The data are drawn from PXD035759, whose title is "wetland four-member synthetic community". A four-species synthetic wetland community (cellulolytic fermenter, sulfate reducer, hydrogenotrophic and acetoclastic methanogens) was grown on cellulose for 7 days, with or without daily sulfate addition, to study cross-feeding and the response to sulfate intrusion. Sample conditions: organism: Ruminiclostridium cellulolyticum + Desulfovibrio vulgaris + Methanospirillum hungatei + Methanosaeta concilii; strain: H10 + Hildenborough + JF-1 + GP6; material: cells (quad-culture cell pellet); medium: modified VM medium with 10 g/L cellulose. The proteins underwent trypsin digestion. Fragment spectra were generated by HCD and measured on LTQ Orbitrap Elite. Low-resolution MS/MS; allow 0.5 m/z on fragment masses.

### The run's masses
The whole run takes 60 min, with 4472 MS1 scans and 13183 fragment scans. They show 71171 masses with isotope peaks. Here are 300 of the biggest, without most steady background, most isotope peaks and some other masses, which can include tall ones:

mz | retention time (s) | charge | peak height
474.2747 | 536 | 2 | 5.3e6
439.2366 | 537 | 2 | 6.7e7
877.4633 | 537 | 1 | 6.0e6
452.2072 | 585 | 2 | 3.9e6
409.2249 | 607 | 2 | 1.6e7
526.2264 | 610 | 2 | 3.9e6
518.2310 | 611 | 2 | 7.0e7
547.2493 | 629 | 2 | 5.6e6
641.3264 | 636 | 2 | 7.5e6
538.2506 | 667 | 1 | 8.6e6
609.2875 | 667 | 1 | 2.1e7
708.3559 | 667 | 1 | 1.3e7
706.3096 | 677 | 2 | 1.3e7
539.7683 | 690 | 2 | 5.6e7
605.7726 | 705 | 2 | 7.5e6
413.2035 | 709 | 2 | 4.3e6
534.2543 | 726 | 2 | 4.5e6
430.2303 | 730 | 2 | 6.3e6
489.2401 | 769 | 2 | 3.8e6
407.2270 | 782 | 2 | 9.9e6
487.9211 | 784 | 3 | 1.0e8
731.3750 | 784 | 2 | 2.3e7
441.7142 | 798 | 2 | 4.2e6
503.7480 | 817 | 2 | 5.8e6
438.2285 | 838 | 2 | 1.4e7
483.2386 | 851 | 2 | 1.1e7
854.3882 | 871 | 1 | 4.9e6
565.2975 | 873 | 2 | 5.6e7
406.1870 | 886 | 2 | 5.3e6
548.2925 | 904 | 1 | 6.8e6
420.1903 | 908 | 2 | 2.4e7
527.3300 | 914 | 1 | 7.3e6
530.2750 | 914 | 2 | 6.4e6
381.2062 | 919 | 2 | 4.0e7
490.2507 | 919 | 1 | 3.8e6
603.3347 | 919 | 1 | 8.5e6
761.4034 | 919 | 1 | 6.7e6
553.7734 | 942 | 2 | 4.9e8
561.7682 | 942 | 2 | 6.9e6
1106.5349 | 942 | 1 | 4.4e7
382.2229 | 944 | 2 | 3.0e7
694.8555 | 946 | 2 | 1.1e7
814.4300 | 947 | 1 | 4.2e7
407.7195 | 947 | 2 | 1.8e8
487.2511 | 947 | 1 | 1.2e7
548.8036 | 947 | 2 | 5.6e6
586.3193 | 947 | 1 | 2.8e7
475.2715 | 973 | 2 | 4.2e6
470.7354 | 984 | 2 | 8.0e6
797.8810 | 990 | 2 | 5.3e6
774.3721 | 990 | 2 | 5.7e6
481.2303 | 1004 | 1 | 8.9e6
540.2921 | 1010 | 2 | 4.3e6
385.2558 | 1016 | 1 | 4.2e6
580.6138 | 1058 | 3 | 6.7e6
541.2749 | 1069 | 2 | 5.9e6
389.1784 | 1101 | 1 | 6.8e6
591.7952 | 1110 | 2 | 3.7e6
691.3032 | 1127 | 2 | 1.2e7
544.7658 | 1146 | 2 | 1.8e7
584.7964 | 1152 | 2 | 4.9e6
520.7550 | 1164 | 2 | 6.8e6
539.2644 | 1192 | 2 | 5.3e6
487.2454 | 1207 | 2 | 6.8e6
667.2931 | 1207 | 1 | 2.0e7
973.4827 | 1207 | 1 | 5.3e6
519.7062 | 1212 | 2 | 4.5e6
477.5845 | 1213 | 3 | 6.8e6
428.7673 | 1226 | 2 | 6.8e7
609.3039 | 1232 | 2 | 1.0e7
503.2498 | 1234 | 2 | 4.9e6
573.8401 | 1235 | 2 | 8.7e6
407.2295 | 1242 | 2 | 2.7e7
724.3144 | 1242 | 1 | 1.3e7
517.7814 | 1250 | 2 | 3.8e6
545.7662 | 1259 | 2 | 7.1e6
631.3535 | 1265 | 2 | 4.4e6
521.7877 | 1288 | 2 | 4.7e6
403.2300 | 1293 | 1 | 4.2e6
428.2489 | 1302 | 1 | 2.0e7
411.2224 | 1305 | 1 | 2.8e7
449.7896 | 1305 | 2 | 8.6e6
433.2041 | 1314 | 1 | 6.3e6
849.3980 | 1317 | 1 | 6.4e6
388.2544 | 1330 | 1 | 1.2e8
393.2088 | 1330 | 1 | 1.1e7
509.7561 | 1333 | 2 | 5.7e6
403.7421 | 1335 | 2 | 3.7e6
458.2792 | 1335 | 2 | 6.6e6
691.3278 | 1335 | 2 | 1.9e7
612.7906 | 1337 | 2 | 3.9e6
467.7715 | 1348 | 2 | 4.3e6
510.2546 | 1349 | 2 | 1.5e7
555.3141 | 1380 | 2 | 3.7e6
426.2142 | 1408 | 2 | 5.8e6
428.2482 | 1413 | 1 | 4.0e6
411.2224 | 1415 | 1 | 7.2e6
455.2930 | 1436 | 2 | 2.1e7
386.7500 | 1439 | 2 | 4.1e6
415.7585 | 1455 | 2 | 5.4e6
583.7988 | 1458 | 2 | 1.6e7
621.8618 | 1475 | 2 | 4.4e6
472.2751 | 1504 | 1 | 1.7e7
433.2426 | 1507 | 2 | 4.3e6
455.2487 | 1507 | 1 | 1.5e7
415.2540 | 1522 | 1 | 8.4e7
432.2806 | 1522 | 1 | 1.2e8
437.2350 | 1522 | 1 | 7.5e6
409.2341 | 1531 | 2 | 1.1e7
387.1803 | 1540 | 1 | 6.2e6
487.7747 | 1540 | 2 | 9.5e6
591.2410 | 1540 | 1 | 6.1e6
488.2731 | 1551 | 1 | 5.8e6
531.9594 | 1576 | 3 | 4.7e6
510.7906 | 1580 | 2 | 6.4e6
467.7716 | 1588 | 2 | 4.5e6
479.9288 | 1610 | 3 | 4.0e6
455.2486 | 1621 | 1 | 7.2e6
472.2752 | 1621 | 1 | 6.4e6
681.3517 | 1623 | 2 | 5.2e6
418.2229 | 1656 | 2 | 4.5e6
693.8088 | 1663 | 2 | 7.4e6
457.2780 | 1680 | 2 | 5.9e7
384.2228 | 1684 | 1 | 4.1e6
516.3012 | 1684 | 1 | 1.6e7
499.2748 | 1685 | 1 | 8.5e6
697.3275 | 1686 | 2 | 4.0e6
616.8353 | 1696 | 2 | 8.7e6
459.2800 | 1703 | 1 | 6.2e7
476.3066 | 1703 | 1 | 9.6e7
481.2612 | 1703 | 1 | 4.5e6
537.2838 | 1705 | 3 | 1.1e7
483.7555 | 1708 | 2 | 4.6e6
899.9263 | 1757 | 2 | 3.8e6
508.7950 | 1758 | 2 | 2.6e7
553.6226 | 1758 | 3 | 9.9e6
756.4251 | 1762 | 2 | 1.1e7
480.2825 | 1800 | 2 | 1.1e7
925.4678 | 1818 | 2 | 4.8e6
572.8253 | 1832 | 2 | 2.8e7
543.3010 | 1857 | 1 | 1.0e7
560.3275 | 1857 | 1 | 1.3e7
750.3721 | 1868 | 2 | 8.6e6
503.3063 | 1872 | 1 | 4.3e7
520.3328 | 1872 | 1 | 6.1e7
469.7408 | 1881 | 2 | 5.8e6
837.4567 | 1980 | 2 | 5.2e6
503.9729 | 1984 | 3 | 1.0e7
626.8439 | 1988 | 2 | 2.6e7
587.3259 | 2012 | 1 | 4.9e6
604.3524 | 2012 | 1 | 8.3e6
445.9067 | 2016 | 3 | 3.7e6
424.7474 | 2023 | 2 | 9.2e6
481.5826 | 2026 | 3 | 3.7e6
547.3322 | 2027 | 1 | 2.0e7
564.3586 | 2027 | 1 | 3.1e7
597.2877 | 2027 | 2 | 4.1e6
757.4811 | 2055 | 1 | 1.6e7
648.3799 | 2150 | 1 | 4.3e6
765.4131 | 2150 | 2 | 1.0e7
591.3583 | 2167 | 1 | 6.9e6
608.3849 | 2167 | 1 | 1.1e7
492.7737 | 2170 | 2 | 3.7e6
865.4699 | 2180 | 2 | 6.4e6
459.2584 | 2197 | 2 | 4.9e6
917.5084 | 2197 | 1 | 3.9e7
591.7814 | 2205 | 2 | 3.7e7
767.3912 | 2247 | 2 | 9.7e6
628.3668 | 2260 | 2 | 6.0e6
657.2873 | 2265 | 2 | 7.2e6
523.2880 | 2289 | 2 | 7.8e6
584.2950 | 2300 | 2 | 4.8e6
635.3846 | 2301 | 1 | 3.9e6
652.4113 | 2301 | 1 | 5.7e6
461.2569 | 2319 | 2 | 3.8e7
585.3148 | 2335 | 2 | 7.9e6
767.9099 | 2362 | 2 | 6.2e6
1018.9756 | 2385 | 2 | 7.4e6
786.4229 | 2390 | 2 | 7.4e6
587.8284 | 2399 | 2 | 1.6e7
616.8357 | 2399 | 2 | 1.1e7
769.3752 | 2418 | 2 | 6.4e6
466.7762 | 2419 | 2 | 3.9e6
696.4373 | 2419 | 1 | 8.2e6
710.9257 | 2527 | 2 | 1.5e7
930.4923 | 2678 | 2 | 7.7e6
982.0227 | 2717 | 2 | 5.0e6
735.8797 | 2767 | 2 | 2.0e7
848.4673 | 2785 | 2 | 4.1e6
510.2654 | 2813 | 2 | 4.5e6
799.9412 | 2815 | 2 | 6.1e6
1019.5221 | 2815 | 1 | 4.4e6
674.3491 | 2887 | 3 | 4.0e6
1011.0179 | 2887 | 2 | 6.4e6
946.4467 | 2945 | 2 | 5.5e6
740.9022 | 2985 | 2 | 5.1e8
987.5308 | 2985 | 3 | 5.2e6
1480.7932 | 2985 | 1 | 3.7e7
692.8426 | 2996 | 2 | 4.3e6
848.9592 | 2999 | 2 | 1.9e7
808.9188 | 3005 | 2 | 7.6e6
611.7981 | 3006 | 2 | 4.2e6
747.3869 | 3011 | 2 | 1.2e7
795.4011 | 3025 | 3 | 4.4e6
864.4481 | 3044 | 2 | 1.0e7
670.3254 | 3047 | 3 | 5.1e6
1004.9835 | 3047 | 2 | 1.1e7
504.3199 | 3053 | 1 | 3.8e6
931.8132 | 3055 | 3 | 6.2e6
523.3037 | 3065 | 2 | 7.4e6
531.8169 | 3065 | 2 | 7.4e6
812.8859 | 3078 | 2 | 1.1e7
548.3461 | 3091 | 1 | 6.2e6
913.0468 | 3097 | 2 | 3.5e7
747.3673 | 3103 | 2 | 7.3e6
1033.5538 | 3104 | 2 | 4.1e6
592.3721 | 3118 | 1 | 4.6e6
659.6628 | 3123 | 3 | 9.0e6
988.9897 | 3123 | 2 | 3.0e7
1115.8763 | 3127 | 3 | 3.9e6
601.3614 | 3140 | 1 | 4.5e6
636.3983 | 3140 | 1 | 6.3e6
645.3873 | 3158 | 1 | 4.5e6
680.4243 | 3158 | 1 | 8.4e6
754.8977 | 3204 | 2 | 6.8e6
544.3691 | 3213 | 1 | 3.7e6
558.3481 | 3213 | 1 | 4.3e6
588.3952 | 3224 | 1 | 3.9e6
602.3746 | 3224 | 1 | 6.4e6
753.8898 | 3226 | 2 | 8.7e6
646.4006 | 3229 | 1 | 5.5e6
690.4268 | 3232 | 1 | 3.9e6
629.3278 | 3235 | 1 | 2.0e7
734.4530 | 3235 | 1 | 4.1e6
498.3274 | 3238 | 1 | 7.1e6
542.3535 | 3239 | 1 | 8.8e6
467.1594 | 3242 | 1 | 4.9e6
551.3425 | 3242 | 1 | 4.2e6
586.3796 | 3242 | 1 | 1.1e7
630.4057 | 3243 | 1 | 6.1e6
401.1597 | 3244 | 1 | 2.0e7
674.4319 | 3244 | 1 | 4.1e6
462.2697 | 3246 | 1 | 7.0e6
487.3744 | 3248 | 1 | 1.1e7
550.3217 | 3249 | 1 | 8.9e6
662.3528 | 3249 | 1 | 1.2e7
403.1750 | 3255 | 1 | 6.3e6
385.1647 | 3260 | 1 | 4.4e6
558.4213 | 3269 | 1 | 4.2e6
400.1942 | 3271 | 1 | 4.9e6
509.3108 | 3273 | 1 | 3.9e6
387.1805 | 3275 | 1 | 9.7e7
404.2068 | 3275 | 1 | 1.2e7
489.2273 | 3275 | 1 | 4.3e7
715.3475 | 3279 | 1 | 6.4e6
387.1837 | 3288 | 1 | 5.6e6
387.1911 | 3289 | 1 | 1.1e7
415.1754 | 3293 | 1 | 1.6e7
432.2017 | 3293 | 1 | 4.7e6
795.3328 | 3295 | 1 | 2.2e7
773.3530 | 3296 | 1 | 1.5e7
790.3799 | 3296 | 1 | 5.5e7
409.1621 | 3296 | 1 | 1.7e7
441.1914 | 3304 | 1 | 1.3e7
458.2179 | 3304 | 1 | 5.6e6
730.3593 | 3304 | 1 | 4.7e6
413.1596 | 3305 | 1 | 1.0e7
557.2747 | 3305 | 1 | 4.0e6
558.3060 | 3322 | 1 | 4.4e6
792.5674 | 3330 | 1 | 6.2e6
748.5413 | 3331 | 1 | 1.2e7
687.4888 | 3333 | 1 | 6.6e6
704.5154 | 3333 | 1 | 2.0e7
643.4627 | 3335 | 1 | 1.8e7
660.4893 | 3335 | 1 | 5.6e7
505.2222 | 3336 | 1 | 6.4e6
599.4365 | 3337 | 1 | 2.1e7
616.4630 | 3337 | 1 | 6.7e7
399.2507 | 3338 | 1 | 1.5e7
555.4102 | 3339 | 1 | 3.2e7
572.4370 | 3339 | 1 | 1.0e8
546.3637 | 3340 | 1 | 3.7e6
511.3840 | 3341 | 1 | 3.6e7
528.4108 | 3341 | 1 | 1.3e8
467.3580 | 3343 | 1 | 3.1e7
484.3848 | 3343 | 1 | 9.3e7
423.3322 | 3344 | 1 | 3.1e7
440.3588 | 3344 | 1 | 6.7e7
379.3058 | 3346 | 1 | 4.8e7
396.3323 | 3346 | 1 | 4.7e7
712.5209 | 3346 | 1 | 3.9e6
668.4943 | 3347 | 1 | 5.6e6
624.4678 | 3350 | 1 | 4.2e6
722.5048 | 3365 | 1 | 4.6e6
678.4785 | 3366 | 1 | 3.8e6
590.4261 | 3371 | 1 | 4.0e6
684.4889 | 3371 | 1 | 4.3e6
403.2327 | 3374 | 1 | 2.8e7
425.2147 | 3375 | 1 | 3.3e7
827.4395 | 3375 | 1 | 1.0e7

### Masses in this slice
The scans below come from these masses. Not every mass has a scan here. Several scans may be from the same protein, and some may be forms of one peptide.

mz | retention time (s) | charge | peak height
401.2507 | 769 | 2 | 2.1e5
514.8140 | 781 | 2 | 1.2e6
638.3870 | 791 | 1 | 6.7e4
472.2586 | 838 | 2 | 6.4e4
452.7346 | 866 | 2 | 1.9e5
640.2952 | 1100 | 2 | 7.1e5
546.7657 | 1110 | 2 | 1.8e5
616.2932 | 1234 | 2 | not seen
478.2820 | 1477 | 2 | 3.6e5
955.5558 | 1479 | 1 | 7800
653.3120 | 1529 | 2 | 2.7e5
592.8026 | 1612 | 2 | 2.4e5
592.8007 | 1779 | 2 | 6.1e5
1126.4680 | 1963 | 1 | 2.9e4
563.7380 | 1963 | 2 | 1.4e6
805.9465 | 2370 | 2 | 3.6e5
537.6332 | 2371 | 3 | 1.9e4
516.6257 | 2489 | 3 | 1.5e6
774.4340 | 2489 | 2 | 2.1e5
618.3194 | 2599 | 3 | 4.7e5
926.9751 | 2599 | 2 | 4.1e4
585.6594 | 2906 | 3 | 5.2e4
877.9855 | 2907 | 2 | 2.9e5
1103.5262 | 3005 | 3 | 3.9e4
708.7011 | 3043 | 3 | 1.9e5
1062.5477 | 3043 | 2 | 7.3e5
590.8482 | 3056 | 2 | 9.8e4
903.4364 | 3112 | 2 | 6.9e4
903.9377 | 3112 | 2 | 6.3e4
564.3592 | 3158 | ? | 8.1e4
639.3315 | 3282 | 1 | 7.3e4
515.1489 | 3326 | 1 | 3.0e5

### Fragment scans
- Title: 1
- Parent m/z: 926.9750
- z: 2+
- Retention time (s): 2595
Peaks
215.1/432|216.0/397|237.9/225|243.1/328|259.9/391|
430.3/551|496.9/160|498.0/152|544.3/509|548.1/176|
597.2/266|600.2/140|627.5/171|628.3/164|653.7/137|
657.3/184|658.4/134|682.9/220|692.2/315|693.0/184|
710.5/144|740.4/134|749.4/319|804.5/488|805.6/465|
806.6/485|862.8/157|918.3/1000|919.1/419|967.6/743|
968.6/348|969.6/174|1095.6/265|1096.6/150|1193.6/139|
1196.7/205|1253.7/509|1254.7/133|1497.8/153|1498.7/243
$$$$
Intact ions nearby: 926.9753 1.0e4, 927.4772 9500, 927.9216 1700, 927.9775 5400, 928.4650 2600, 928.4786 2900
Possible peptides:
  ELLDEGTKYFINPTGR (99%)
From: S-adenosylmethionine synthase (metK, B8I4C1)
Peak annotations: 430.3 y4+; 544.3 y5+ +N; 804.5 y7+ +FI; 967.6 y8+ +Y; 1095.6 y9+ +K; 1196.7 y10+ +T; 1253.7 y11+ +G; 627.5 y11++; 692.2 y12++ +E; 1497.8 y13+ +D; 749.4 y13++; 862.8 y15++ +LL; 243.1 b2+ +EL; 600.2 b5+ +LDE; 682.9 y12-H2O++; 740.4 b7-H2O+; 215.1 a2+; 657.3 b6+ or y6+; 918.3 precursor-H2O++; 968.6 y8+ iso1; 1096.6 y9+ iso1; 1254.7 y11+ iso1

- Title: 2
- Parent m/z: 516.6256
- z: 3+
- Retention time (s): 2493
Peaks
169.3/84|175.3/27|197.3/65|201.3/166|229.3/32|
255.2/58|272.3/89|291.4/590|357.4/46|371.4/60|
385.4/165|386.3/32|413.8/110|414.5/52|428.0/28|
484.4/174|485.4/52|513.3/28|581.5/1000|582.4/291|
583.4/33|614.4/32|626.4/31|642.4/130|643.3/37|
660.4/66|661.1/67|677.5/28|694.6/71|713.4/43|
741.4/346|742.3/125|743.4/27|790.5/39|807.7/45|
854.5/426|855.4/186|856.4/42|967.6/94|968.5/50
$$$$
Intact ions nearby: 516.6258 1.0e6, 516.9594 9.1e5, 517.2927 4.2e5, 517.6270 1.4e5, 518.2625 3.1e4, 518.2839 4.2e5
Possible peptides:
  DIM[Oxidation]EHVIIPVIPR (99%)
From: S-adenosylmethionine synthase (metK, B8I4C1)
Peak annotations: 175.3 y1+ +R; 272.3 y2+ +P; 385.4 y3+ +I; 484.4 y4+ +V; 581.5 y5+ +P; 291.4 y5++; 694.6 y6+ +I; 807.7 y7+ +I; 660.4 y11++; 229.3 b2+ +DI; 642.4 b5+ +M[Oxidation]EH; 741.4 b6+ +V; 371.4 b6++; 854.5 b7+ +I; 428.0 b7++; 967.6 b8+ +I; 255.2 y2-NH3+; 201.3 a2+; 614.4 a5+; 386.3 y3+ iso1; 485.4 y4+ iso1; 643.3 b5+ iso1; 742.3 b6+ iso1; 855.4 b7+ iso1; 968.5 b8+ iso1

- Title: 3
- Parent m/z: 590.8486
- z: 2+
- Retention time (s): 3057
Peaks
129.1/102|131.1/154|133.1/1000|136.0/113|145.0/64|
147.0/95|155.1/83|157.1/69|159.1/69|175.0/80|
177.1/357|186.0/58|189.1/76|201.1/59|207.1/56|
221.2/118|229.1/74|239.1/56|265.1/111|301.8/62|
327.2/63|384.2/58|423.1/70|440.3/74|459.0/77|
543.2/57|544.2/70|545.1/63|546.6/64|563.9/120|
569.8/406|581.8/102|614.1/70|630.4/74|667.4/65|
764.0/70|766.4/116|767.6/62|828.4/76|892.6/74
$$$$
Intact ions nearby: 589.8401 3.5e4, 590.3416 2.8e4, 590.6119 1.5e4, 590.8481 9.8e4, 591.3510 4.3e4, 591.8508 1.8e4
Possible peptides: not identified

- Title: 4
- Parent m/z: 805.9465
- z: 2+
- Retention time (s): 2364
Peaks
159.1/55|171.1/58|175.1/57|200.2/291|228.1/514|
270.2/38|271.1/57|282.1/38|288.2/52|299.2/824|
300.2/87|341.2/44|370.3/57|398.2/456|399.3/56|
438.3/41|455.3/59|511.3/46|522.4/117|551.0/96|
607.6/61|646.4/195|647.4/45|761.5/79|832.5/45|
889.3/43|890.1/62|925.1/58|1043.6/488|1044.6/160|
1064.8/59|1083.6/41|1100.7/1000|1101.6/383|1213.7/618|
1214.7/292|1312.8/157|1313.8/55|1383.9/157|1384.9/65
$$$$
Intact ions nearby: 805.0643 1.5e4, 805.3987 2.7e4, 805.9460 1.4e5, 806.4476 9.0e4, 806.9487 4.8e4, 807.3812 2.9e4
Possible peptides:
  NIAVIGPNADSSLALR (99%)
From: Glycoside hydrolase family 3 domain protein (Ccel_0203, B8I510)
Peak annotations: 175.1 y1+ +R; 288.2 y2+ +L; 646.4 y6+; 1043.6 y10+; 522.4 y10++; 1100.7 y11+ +G; 551.0 y11++; 1213.7 y12+ +I; 607.6 y12++; 1312.8 y13+ +V; 1383.9 y14+ +A; 228.1 b2+ +NI; 299.2 b3+ +A; 398.2 b4+ +V; 511.3 b5+ +I; 270.2 y2-H2O+; 341.2 y3-H2O+; 455.3 y4-NH3+; 1083.6 y11-NH3+; 282.1 b3-NH3+; 200.2 a2+; 370.3 a4+; 399.3 b4+ iso1; 1044.6 y10+ iso1; 1101.6 y11+ iso1; 1214.7 y12+ iso1; 1313.8 y13+ iso1; 1384.9 y14+ iso1

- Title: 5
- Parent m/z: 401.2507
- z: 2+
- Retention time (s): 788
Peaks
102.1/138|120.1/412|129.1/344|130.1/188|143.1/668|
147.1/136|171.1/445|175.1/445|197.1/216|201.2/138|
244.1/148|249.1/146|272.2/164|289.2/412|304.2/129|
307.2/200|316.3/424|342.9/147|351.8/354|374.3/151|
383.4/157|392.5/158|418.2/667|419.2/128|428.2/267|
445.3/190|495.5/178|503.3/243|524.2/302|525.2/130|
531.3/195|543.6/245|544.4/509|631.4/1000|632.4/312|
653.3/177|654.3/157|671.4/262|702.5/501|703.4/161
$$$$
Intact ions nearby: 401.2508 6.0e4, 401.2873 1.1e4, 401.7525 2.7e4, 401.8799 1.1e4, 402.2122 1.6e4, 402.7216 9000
Possible peptides:
  VASGIARK (99%)
From: S-adenosylmethionine synthase (metK, B8I4C1)
Peak annotations: 147.1 y1+ +K; 374.3 y3+ +AR; 244.1 y4++ +I; 544.4 y5+ +G; 631.4 y6+ +S; 316.3 y6++; 702.5 y7+ +A; 351.8 y7++; 171.1 b2+ +VA; 428.2 b5+ +SGI; 129.1 y1-H2O+; 143.1 a2+; 392.5 precursor-H2O++; 632.4 y6+ iso1; 703.4 y7+ iso1

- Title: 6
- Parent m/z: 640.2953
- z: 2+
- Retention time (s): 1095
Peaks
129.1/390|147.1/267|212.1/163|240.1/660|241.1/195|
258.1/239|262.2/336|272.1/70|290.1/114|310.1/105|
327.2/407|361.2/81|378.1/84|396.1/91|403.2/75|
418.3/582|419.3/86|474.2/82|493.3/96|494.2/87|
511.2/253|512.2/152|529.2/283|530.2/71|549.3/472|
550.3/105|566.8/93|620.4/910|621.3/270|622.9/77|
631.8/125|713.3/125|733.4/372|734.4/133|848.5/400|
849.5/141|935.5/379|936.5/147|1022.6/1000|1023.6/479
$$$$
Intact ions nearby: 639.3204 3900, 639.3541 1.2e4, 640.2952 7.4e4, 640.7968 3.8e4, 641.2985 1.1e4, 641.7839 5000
Possible peptides:
  EQSSDIAMGVDK (99%)
From: S-adenosylmethionine synthase (metK, B8I4C1)
Peak annotations: 147.1 y1+ +K; 262.2 y2+ +D; 361.2 y3+ +V; 418.3 y4+ +G; 549.3 y5+ +M; 620.4 y6+ +A; 733.4 y7+ +I; 848.5 y8+ +D; 935.5 y9+ +S; 1022.6 y10+ +S; 258.1 b2+ +EQ; 129.1 y1-H2O+; 566.8 y11-H2O++; 240.1 b2-H2O+; 327.2 b3-H2O+; 529.2 b5-H2O+; 713.3 b7-H2O+; 419.3 y4+ iso1; 550.3 y5+ iso1; 621.3 y6+ iso1; 734.4 y7+ iso1; 849.5 y8+ iso1; 936.5 y9+ iso1; 1023.6 y10+ iso1

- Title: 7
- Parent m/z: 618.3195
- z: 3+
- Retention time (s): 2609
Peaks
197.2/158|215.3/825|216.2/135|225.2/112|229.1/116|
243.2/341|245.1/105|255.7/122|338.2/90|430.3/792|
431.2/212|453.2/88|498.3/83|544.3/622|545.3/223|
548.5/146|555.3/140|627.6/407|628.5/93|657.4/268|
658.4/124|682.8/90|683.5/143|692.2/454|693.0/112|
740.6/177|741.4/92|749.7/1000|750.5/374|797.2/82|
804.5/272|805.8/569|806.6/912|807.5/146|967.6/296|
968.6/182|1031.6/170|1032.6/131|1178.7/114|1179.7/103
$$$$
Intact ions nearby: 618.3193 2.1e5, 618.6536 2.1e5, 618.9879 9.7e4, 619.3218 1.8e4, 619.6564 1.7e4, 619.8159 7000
The same neutral mass as scan 1, at another charge and at about the same time. Shared peaks include that scan's b2+, y4+, y5+, y7+, y8+, y11++, y12++ and y13++.
Possible peptides:
  ELLDEGTKYFINPTGR (99%)
From: S-adenosylmethionine synthase (metK, B8I4C1)
Peak annotations: 430.3 y4+; 544.3 y5+ +N; 657.4 y6+ +I; 804.5 y7+ +F; 967.6 y8+ +Y; 548.5 y9++ +K; 627.6 y11++ +GT; 692.2 y12++ +E; 749.7 y13++ +D; 805.8 y14++ +L; 243.2 b2+ +EL; 740.6 y13-H2O++; 797.2 y14-H2O++; 225.2 b2-H2O+; 338.2 b3-H2O+; 453.2 b4-H2O+; 1031.6 b9-H2O+; 215.3 a2+; 1178.7 y10-H2O+ or b10-H2O+; 431.2 y4+ iso1; 545.3 y5+ iso1; 658.4 y6+ iso1; 968.6 y8+ iso1; 1032.6 b9-H2O+ iso1

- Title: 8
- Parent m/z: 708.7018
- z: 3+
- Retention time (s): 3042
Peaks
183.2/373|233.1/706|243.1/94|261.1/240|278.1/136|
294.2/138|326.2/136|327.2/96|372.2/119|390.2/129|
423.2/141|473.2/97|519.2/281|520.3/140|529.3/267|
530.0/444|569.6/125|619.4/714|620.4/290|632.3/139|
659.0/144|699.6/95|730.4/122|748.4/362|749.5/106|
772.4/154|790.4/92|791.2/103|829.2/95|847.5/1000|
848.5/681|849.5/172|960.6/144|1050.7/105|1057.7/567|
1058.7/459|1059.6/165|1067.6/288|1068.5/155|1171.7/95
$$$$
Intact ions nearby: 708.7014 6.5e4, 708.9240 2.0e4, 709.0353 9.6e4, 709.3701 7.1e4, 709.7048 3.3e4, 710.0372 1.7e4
Possible peptides:
  FIEEIGTYNPIVEPVQ[Deamidated]FK (98%)
From: Small ribosomal subunit protein bS16 (rpsP, B8I7T2)
Peak annotations: 294.2 y2+ +FK; 423.2 y3+ +Q[Deamidated]; 619.4 y5+ +PV; 748.4 y6+ +E; 847.5 y7+ +V; 960.6 y8+ +I; 1057.7 y9+ +P; 529.3 y9++; 1171.7 y10+ +N; 261.1 b2+ +FI; 390.2 b3+ +E; 519.2 b4+ +E; 632.3 b5+ +I; 790.4 b7+ +GT; 1067.6 b9+ +YN; 730.4 y6-H2O+; 659.0 y11-H2O++; 372.2 b3-H2O+; 772.4 b7-H2O+; 233.1 a2+; 620.4 y5+ iso1; 749.5 y6+ iso1; 848.5 y7+ iso1; 1058.7 y9+ iso1; 1068.5 b9+ iso1

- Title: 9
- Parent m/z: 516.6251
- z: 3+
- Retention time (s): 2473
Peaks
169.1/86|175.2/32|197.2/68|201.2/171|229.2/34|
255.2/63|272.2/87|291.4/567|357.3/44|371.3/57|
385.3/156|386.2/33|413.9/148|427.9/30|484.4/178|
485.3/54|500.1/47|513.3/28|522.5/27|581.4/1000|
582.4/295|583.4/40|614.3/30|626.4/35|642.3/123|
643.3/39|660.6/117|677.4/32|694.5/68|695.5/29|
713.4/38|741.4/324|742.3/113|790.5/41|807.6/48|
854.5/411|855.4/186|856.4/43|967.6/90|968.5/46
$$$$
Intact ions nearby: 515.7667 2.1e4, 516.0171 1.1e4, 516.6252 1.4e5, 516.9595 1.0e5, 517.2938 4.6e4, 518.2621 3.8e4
The same precursor as scan 2 and at about the same time. Shared peaks include scan 2's y2+, y3+, y4+, y5+, y5++, y6+, y7+ and y11++.
Possible peptides:
  DIM[Oxidation]EHVIIPVIPR (99%)
From: S-adenosylmethionine synthase (metK, B8I4C1)
Peak annotations: 175.2 y1+ +R; 272.2 y2+ +P; 385.3 y3+ +I; 484.4 y4+ +V; 581.4 y5+ +P; 291.4 y5++; 694.5 y6+ +I; 807.6 y7+ +I; 522.5 y9++ +HV; 660.6 y11++ +M[Oxidation]E; 229.2 b2+ +DI; 642.3 b5+ +M[Oxidation]EH; 741.4 b6+ +V; 371.3 b6++; 854.5 b7+ +I; 427.9 b7++; 967.6 b8+ +I; 255.2 y2-NH3+; 201.2 a2+; 614.3 a5+; 386.2 y3+ iso1; 485.3 y4+ iso1; 643.3 b5+ iso1; 695.5 y6+ iso1; 742.3 b6+ iso1; 855.4 b7+ iso1; 968.5 b8+ iso1

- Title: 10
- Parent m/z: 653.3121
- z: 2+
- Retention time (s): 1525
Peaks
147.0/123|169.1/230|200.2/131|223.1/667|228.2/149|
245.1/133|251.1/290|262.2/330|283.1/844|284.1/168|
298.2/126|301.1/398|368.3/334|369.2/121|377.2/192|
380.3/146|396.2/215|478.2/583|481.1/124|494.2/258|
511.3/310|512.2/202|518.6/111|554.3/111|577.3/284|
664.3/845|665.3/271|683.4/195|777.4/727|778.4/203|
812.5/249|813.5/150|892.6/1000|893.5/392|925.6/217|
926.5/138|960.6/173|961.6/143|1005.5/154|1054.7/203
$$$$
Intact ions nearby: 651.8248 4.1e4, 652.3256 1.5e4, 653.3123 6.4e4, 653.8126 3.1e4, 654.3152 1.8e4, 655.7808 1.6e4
Possible peptides:
  EGNLDLSVTDDK (99%)
From: Uncharacterized protein (Ccel_1920, B8I3C5)
Peak annotations: 262.2 y2+ +DK; 377.2 y3+ +D; 478.2 y4+ +T; 577.3 y5+ +V; 664.3 y6+ +S; 777.4 y7+ +L; 892.6 y8+ +D; 1005.5 y9+ +L; 301.1 b3+ +EGN; 245.1 y2-NH3+; 380.3 y7-H2O++; 169.1 b2-H2O+; 283.1 b3-H2O+; 396.2 b4-H2O+; 511.3 b5-H2O+; 665.3 y6+ iso1; 778.4 y7+ iso1; 893.5 y8+ iso1

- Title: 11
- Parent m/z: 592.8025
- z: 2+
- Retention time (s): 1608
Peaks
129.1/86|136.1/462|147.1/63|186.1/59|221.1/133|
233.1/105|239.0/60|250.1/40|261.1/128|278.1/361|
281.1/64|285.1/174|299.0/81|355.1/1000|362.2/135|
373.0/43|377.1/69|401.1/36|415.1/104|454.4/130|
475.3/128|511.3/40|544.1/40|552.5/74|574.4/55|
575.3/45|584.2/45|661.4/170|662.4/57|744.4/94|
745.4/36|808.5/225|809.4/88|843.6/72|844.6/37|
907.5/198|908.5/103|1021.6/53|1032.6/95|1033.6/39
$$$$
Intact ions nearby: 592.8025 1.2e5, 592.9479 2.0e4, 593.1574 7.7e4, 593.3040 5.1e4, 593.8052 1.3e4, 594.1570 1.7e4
Possible peptides:
  YNVM[Oxidation]SVLTNK (99%)
From: Iron-only hydrogenase system regulator (Ccel_3345, B8I1J9)
Peak annotations: 147.1 y1+ +K; 362.2 y3+ +TN; 475.3 y4+ +L; 574.4 y5+ +V; 661.4 y6+ +S; 808.5 y7+ +M[Oxidation]; 907.5 y8+ +V; 454.4 y8++; 1021.6 y9+ +N; 511.3 y9++; 278.1 b2+ +YN; 377.1 b3+ +V; 129.1 y1-H2O+; 250.1 a2+; 261.1 y2+ or b2-NH3+; 662.4 y6+ iso1; 809.4 y7+ iso1; 908.5 y8+ iso1

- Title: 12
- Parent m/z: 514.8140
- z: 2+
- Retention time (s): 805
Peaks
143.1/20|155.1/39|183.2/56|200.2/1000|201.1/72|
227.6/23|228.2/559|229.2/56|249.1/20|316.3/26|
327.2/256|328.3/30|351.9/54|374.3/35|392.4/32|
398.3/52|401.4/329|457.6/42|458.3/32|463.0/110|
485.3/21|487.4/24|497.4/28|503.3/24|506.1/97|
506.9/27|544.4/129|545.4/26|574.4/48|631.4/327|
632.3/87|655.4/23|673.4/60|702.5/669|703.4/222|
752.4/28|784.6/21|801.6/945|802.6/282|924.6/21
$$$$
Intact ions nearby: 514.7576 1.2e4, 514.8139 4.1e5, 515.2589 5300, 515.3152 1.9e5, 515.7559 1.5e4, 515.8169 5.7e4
Relative to scan 5, the neutral mass is about 227.13 Da heavier. Recurring here: that scan's y3+, y5+, y6+, y6++, y7+ and y7++. Shifted by that mass: that scan's b2+ to 398.3 (b4+ here), b5+ to 655.4 (b7+ here).
Possible peptides:
  NIVASGIARK (99%)
From: S-adenosylmethionine synthase (metK, B8I4C1)
Peak annotations: 374.3 y3+ +ARK; 487.4 y4+ +I; 544.4 y5+ +G; 631.4 y6+ +S; 316.3 y6++; 702.5 y7+ +A; 351.9 y7++; 801.6 y8+ +V; 401.4 y8++; 228.2 b2+ +NI; 327.2 b3+ +V; 398.3 b4+ +A; 485.3 b5+ +S; 655.4 b7+ +GI; 784.6 y8-NH3+; 200.2 a2+; 506.1 precursor-H2O++; 545.4 y5+ iso1; 632.3 y6+ iso1; 703.4 y7+ iso1; 802.6 y8+ iso1

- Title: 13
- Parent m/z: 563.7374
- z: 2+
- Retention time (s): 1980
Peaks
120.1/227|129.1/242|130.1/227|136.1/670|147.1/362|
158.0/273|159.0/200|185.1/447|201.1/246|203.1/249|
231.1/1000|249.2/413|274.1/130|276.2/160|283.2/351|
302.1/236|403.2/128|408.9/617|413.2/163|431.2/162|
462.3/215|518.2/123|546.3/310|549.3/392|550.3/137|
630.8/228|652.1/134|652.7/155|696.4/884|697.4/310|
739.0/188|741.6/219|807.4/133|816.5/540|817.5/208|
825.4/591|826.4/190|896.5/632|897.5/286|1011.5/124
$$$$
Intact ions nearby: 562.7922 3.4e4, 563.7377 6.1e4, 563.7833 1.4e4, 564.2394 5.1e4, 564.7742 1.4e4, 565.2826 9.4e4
Possible peptides:
  DDAEFSWEK (99%)
From: S-adenosylmethionine synthase (metK, B8I4C1)
Peak annotations: 147.1 y1+ +K; 276.2 y2+ +E; 462.3 y3+ +W; 549.3 y4+ +S; 696.4 y5+ +F; 825.4 y6+ +E; 896.5 y7+ +A; 1011.5 y8+ +D; 231.1 b2+ +DD; 302.1 b3+ +A; 431.2 b4+ +E; 129.1 y1-H2O+; 807.4 y6-H2O+; 203.1 a2+; 274.1 a3+; 403.2 a4+; 413.2 b4-H2O+ or y6++; 120.1 immonium F; 550.3 y4+ iso1; 697.4 y5+ iso1; 826.4 y6+ iso1; 897.5 y7+ iso1

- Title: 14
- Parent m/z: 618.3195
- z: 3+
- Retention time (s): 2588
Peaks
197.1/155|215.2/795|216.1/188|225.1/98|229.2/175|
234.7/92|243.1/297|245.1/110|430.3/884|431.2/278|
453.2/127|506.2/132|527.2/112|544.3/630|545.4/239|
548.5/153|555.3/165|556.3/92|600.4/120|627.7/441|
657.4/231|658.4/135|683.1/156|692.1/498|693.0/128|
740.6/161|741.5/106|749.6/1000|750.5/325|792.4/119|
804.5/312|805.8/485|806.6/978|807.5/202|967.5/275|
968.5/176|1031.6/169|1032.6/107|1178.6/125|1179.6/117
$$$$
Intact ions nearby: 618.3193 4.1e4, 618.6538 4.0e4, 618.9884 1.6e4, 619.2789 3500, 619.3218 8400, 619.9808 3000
Same precursor as scan 7 and at about the same time. The peaks in common include that scan's y6+, y7+, y8+, y9++, y11++, y12++, y13++ and y14++.
Possible peptides:
  ELLDEGTKYFINPTGR (99%)
From: S-adenosylmethionine synthase (metK, B8I4C1)
Peak annotations: 430.3 y4+; 544.3 y5+ +N; 657.4 y6+ +I; 804.5 y7+ +F; 967.5 y8+ +Y; 548.5 y9++ +K; 627.7 y11++ +GT; 692.1 y12++ +E; 749.6 y13++ +D; 805.8 y14++ +L; 243.1 b2+ +EL; 600.4 b5+ +LDE; 527.2 y5-NH3+; 683.1 y12-H2O++; 740.6 y13-H2O++; 225.1 b2-H2O+; 453.2 b4-H2O+; 1031.6 b9-H2O+; 215.2 a2+; 431.2 y4+ iso1; 545.4 y5+ iso1; 968.5 y8+ iso1; 1032.6 b9-H2O+ iso1

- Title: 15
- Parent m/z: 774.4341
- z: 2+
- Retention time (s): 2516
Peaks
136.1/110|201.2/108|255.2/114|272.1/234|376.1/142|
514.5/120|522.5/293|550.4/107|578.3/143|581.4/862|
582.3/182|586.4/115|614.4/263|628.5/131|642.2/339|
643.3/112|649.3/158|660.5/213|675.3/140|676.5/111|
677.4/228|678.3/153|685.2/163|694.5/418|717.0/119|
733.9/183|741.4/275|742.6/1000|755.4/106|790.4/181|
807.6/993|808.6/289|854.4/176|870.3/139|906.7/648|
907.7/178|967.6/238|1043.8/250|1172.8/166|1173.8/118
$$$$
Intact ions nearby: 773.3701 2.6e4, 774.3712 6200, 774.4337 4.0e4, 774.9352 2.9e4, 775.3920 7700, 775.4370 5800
Same neutral mass as scan 9, in a different charge state. Recurring here: scan 9's b7+, b8+, y2+, y5+, y6+, y7+, y9++ and y11++.
Possible peptides:
  DIM[Oxidation]EHVIIPVIPR (99%)
From: S-adenosylmethionine synthase (metK, B8I4C1)
Peak annotations: 272.1 y2+ +PR; 581.4 y5+ +PVI; 694.5 y6+ +I; 807.6 y7+ +I; 906.7 y8+ +V; 1043.8 y9+ +H; 522.5 y9++; 1172.8 y10+ +E; 660.5 y11++ +M[Oxidation]; 717.0 y12++ +I; 376.1 b3+ +DIM[Oxidation]; 642.2 b5+ +EH; 741.4 b6+ +V; 854.4 b7+ +I; 967.6 b8+ +I; 255.2 y2-NH3+; 201.2 a2+; 614.4 a5+; 582.3 y5+ iso1; 643.3 b5+ iso1; 808.6 y7+ iso1; 907.7 y8+ iso1; 1173.8 y10+ iso1

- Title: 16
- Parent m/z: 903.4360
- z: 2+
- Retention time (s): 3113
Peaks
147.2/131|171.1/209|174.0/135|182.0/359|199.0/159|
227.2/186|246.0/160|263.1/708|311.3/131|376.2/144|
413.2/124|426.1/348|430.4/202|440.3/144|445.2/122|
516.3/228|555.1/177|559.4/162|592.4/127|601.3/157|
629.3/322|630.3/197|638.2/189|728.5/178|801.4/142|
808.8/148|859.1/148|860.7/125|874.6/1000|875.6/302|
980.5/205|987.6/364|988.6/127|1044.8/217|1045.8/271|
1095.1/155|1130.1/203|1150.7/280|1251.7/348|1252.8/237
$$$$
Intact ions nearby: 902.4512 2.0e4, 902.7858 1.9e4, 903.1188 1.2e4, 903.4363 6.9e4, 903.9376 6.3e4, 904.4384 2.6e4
Possible peptides:
  DM[Oxidation]YETYLPAFEALVK (99%)
From: Glycoside hydrolase family 3 domain protein (Ccel_0203, B8I510)
Peak annotations: 147.2 y1+ +K; 430.4 y4+ +ALV; 559.4 y5+ +E; 874.6 y8+ +PAF; 987.6 y9+ +L; 1150.7 y10+ +Y; 1251.7 y11+ +T; 263.1 b2+ +DM[Oxidation]; 426.1 b3+ +Y; 555.1 b4+ +E; 413.2 y4-NH3+; 638.2 b5-H2O+; 801.4 b6-H2O+; 875.6 y8+ iso1; 988.6 y9+ iso1; 1252.8 y11+ iso1

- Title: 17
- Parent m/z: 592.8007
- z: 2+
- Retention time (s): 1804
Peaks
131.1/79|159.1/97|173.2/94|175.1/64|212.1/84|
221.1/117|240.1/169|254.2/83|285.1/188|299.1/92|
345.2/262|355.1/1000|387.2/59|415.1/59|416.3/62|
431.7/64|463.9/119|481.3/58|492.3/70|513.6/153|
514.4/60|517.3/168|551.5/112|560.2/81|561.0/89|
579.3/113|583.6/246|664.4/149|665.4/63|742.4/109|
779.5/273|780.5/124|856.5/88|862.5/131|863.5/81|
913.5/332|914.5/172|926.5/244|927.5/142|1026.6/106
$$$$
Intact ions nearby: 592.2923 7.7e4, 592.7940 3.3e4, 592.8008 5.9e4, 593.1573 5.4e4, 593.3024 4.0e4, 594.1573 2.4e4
Possible peptides:
  ASLGNYSFPTK (99%)
From: Stage II sporulation protein R (Ccel_0292, B8I599)
Peak annotations: 345.2 y3+ +PTK; 492.3 y4+ +F; 579.3 y5+ +S; 742.4 y6+ +Y; 856.5 y7+ +N; 913.5 y8+ +G; 1026.6 y9+ +L; 159.1 b2+ +AS; 254.2 b3-H2O+; 131.1 a2+; 914.5 y8+ iso1

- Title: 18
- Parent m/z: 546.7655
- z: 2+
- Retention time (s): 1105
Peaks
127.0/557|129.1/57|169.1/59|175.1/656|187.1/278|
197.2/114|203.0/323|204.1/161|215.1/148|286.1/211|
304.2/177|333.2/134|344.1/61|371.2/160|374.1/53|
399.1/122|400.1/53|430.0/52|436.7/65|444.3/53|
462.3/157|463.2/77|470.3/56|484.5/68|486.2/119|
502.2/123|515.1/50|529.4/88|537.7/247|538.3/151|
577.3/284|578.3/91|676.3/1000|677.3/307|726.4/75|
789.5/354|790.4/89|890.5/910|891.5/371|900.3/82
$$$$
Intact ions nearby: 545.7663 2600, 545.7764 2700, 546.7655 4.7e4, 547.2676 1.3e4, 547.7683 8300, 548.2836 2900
Possible peptides:
  AMTIVDEEGK (99%)
From: Glycoside hydrolase family 3 domain protein (Ccel_0203, B8I510)
Peak annotations: 333.2 y3+ +EGK; 462.3 y4+ +E; 577.3 y5+ +D; 676.3 y6+ +V; 789.5 y7+ +I; 890.5 y8+ +T; 203.0 b2+ +AM; 304.2 b3+ +T; 129.1 y1-H2O+; 187.1 y2-NH3+; 444.3 y4-H2O+; 286.1 b3-H2O+; 399.1 b4-H2O+; 175.1 a2+; 537.7 precursor-H2O++; 578.3 y5+ iso1; 677.3 y6+ iso1; 790.4 y7+ iso1; 891.5 y8+ iso1

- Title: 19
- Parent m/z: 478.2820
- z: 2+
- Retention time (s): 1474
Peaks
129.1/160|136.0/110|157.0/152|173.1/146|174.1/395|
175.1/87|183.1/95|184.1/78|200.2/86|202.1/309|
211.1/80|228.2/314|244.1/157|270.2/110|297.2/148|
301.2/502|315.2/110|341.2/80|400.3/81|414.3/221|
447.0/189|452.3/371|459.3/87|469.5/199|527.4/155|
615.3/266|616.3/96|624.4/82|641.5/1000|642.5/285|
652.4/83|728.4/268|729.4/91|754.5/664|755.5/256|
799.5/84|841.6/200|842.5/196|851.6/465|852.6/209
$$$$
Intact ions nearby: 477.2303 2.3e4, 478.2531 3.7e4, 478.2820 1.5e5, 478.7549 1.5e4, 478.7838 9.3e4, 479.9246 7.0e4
Possible peptides:
  NSINLLGPK (99%)
From: DNA polymerase beta domain protein region (Ccel_2808, B8I7N1)
Peak annotations: 244.1 y2+ +PK; 301.2 y3+ +G; 414.3 y4+ +L; 527.4 y5+ +L; 641.5 y6+ +N; 754.5 y7+ +I; 841.6 y8+ +S; 202.1 b2+ +NS; 315.2 b3+ +I; 129.1 y1-H2O+; 624.4 y6-NH3+; 297.2 b3-H2O+; 174.1 a2+; 469.5 precursor-H2O++; 642.5 y6+ iso1; 755.5 y7+ iso1

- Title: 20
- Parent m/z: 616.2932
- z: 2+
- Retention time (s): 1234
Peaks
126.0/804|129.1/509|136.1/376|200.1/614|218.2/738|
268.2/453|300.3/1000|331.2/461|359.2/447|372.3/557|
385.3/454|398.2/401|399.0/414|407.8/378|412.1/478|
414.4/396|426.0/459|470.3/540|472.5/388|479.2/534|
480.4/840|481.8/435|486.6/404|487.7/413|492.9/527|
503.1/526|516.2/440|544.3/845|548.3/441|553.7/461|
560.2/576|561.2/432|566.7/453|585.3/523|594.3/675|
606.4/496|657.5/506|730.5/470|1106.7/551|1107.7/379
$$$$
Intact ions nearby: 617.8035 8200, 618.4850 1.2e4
Possible peptides: unidentified

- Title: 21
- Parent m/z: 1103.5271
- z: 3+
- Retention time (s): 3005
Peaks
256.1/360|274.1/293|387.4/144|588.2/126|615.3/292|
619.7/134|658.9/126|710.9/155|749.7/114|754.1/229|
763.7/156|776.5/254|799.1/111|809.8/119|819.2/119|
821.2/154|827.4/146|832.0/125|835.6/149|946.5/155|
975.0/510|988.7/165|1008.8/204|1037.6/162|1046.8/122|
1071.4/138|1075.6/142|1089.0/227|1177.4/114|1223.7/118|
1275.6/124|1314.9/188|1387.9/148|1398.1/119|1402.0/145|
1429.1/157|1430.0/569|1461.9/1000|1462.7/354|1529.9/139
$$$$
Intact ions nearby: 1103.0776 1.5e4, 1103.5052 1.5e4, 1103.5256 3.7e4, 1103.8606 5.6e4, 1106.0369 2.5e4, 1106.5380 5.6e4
Possible peptides: none found

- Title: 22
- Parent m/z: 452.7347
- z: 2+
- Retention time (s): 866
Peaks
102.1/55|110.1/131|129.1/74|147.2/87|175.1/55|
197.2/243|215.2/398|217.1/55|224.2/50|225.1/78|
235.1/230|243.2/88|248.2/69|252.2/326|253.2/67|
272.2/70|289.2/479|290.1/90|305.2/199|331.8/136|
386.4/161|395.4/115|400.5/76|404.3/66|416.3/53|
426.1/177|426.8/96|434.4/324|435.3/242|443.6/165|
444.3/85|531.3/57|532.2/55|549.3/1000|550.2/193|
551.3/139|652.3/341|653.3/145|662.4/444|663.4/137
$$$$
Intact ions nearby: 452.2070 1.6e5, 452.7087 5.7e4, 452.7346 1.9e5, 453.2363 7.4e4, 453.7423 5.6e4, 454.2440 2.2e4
Against scan 1, the neutral mass is about 948.48 Da lighter. Recurring here: that scan's b2+. Shifted by that mass: scan 1's y9+ to 147.2 (y1+ here), y10+ to 248.2 (y2+ here), y11+ to 305.2 (y3+ here), y13+ to 549.3 (y5+ here).
Possible peptides:
  ELLDEGTK (99%)
From: S-adenosylmethionine synthase (metK, B8I4C1)
Peak annotations: 147.2 y1+ +K; 248.2 y2+ +T; 305.2 y3+ +G; 434.4 y4+ +E; 549.3 y5+ +D; 662.4 y6+ +L; 331.8 y6++; 243.2 b2+ +EL; 129.1 y1-H2O+; 416.3 y4-H2O+; 531.3 y5-H2O+; 225.1 b2-H2O+; 102.1 a1+; 215.2 a2+; 443.6 precursor-H2O++; 550.2 y5+ iso1; 663.4 y6+ iso1

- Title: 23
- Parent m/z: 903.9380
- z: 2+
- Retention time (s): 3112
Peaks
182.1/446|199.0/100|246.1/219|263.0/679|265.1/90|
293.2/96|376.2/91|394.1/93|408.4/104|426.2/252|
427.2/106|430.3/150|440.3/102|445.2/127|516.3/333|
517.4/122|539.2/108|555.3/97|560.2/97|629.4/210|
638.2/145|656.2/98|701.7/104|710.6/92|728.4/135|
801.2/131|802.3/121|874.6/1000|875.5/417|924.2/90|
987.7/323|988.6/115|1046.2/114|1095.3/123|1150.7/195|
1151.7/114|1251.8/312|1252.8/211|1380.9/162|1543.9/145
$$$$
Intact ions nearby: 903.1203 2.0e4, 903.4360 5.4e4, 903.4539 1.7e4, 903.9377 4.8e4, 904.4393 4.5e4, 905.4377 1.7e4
Possible peptides:
  DM[Oxidation]YETYLPAFEALVK as its M+1 isotope (99%)
From: Glycoside hydrolase family 3 domain protein (Ccel_0203, B8I510)
Peak annotations: 246.1 y2+ +VK; 430.3 y4+ +AL; 874.6 y8+; 987.7 y9+ +L; 1150.7 y10+ +Y; 1251.8 y11+ +T; 1380.9 y12+ +E; 1543.9 y13+ +Y; 263.0 b2+ +DM[Oxidation]; 426.2 b3+ +Y; 555.3 b4+ +E; 656.2 b5+ +T; 408.4 b3-H2O+; 638.2 b5-H2O+; 801.2 b6-H2O+; 875.5 y8+ iso1; 988.6 y9+ iso1; 1151.7 y10+ iso1; 1252.8 y11+ iso1

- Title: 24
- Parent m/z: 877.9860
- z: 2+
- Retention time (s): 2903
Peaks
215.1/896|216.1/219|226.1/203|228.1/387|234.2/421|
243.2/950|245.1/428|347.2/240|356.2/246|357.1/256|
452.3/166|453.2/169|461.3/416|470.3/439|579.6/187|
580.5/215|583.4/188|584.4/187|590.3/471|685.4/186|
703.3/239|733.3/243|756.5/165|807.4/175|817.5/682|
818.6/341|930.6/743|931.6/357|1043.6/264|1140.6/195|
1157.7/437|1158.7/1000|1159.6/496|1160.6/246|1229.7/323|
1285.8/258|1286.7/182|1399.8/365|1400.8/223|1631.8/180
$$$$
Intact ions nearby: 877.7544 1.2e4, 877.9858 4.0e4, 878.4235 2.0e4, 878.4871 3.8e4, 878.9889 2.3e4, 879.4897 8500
Possible peptides:
  EIINQNLLNIENISK (99%)
From: Stage II sporulation protein R (Ccel_0292, B8I599)
Peak annotations: 234.2 y2+ +SK; 347.2 y3+ +I; 461.3 y4+ +N; 590.3 y5+ +E; 703.3 y6+ +I; 817.5 y7+ +N; 930.6 y8+ +L; 1043.6 y9+ +L; 1157.7 y10+ +N; 579.6 y10++; 1285.8 y11+ +Q; 1399.8 y12+ +N; 243.2 b2+ +EI; 356.2 b3+ +I; 470.3 b4+ +N; 685.4 y6-H2O+; 1140.6 y10-NH3+; 226.1 b2-NH3+; 452.3 b4-H2O+; 453.2 b4-NH3+; 580.5 b5-H2O+; 807.4 b7-H2O+; 215.1 a2+; 818.6 y7+ iso1; 931.6 y8+ iso1; 1286.7 y11+ iso1; 1400.8 y12+ iso1

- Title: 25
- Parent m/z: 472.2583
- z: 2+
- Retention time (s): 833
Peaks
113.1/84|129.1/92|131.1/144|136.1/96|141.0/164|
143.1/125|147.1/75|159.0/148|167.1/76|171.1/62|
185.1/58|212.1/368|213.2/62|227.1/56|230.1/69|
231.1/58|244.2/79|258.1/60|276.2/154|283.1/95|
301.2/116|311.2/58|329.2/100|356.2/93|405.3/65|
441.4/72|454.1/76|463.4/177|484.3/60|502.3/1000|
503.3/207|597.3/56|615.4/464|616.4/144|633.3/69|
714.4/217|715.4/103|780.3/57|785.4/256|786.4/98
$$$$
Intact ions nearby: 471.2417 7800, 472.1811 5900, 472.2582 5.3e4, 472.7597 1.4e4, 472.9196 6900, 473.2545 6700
Possible peptides:
  GTAVIPEEK (99%)
From: S-adenosylmethionine synthase (metK, B8I4C1)
Peak annotations: 147.1 y1+ +K; 276.2 y2+ +E; 405.3 y3+ +E; 502.3 y4+ +P; 615.4 y5+ +I; 714.4 y6+ +V; 785.4 y7+ +A; 159.0 b2+ +GT; 230.1 b3+ +A; 329.2 b4+ +V; 129.1 y1-H2O+; 258.1 y2-H2O+; 484.3 y4-H2O+; 597.3 y5-H2O+; 141.0 b2-H2O+; 212.1 b3-H2O+; 311.2 b4-H2O+; 131.1 a2+; 301.2 a4+; 463.4 precursor-H2O++; 503.3 y4+ iso1; 616.4 y5+ iso1; 715.4 y6+ iso1; 786.4 y7+ iso1

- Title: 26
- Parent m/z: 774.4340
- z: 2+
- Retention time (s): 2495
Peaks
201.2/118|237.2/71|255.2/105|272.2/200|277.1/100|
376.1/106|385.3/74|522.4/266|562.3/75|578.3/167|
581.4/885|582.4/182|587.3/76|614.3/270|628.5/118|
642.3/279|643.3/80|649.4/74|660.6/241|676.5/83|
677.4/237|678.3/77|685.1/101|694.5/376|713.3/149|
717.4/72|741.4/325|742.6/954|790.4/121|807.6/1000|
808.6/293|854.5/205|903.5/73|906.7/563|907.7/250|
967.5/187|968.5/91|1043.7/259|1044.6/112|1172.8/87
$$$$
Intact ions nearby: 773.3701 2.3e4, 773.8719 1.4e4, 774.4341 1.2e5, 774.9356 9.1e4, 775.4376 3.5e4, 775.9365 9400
Same neutral mass as scan 9, in a different charge state and at about the same time. The peaks in common include that scan's b8+, y2+, y3+, y5+, y6+, y7+, y9++ and y11++.
Possible peptides:
  DIM[Oxidation]EHVIIPVIPR (99%)
From: S-adenosylmethionine synthase (metK, B8I4C1)
Peak annotations: 272.2 y2+ +PR; 385.3 y3+ +I; 581.4 y5+ +PV; 694.5 y6+ +I; 807.6 y7+ +I; 906.7 y8+ +V; 1043.7 y9+ +H; 522.4 y9++; 1172.8 y10+ +E; 587.3 y10++; 660.6 y11++ +M[Oxidation]; 376.1 b3+ +DIM[Oxidation]; 642.3 b5+ +EH; 741.4 b6+ +V; 854.5 b7+ +I; 967.5 b8+ +I; 255.2 y2-NH3+; 676.5 y6-H2O+; 201.2 a2+; 614.3 a5+; 582.4 y5+ iso1; 643.3 b5+ iso1; 808.6 y7+ iso1; 907.7 y8+ iso1; 968.5 b8+ iso1; 1044.6 y9+ iso1

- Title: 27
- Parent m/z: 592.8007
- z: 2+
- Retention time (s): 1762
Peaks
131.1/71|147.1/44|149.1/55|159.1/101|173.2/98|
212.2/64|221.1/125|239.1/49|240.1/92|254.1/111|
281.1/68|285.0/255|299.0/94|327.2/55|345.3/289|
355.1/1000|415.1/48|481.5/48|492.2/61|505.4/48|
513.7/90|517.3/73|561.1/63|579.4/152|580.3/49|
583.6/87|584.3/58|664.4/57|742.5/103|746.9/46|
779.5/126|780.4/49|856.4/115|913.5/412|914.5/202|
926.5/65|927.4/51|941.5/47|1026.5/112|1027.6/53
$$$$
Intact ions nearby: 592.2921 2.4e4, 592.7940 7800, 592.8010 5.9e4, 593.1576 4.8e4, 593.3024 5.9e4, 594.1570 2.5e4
The same precursor as scan 17. Recurring here: that scan's b2+, y3+, y4+, y5+, y6+, y7+, y8+ and y9+.
Possible peptides:
  ASLGNYSFPTK (99%)
From: Stage II sporulation protein R (Ccel_0292, B8I599)
Peak annotations: 147.1 y1+ +K; 345.3 y3+ +PT; 492.2 y4+ +F; 579.4 y5+ +S; 742.5 y6+ +Y; 856.4 y7+ +N; 913.5 y8+ +G; 1026.5 y9+ +L; 513.7 y9++; 159.1 b2+ +AS; 327.2 y3-H2O+; 254.1 b3-H2O+; 131.1 a2+; 580.3 y5+ iso1; 914.5 y8+ iso1; 1027.6 y9+ iso1

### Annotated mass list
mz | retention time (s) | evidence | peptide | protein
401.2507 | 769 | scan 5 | VASGIARK | metK
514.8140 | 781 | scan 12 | NIVASGIARK | metK
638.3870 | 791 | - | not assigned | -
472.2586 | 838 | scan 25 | GTAVIPEEK | metK
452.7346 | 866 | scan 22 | ELLDEGTK | metK
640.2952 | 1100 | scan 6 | EQSSDIAMGVDK | metK
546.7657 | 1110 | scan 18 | AMTIVDEEGK | Glycoside hydrolase family 3 domain protein (B8I510)
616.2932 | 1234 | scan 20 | not assigned | -
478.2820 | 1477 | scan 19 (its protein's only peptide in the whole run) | NSINLLGPK | DNA polymerase beta domain protein region (B8I7N1) (rests on one peptide)
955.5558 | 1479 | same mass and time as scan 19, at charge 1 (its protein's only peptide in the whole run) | NSINLLGPK | DNA polymerase beta domain protein region (B8I7N1) (rests on one peptide)
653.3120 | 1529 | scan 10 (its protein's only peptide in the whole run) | EGNLDLSVTDDK | Uncharacterized protein (B8I3C5) (rests on one peptide)
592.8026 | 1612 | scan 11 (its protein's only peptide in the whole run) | YNVM[Oxidation]SVLTNK | Iron-only hydrogenase system regulator (B8I1J9) (rests on one peptide)
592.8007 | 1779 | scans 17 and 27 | ASLGNYSFPTK | Stage II sporulation protein R (B8I599)
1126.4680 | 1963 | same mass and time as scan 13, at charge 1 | DDAEFSWEK | metK
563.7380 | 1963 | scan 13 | DDAEFSWEK | metK
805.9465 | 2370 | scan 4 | NIAVIGPNADSSLALR | Glycoside hydrolase family 3 domain protein (B8I510)
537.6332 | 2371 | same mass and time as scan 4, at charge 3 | NIAVIGPNADSSLALR | Glycoside hydrolase family 3 domain protein (B8I510)
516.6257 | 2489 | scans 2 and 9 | DIM[Oxidation]EHVIIPVIPR | metK
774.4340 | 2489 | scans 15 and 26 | DIM[Oxidation]EHVIIPVIPR | metK
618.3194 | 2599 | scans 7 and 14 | ELLDEGTKYFINPTGR | metK
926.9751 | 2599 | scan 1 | ELLDEGTKYFINPTGR | metK
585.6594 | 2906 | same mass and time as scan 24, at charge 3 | EIINQNLLNIENISK | Stage II sporulation protein R (B8I599)
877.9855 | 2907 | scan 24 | EIINQNLLNIENISK | Stage II sporulation protein R (B8I599)
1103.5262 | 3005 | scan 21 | not assigned | -
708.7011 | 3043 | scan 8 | FIEEIGTYNPIVEPVQ[Deamidated]FK | rpsP
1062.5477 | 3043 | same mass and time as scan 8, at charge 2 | FIEEIGTYNPIVEPVQ[Deamidated]FK | rpsP
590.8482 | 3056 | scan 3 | not assigned | -
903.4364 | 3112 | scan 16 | DM[Oxidation]YETYLPAFEALVK | Glycoside hydrolase family 3 domain protein (B8I510)
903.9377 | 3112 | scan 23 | DM[Oxidation]YETYLPAFEALVK as its M+1 isotope | Glycoside hydrolase family 3 domain protein (B8I510)
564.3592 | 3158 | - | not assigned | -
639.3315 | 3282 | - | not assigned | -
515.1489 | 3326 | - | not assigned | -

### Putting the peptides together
- Scans 1, 2, 5, 6, 7, 9, 12, 13, 14, 15, 22, 25 and 26: 8 peptides of S-adenosylmethionine synthase (metK, B8I4C1). These scans cover residues 98-109, 213-241, 296-305, 328-336 and 375-383 of its 396 residues.
- Scans 4, 16, 18 and 23: 3 peptides of Glycoside hydrolase family 3 domain protein (Ccel_0203, B8I510). These scans cover residues 189-203, 366-381 and 666-675 of its 712 residues.
- Scans 17, 24 and 27: 2 peptides of Stage II sporulation protein R (Ccel_0292, B8I599). These scans cover residues 90-104 and 118-128 of its 228 residues.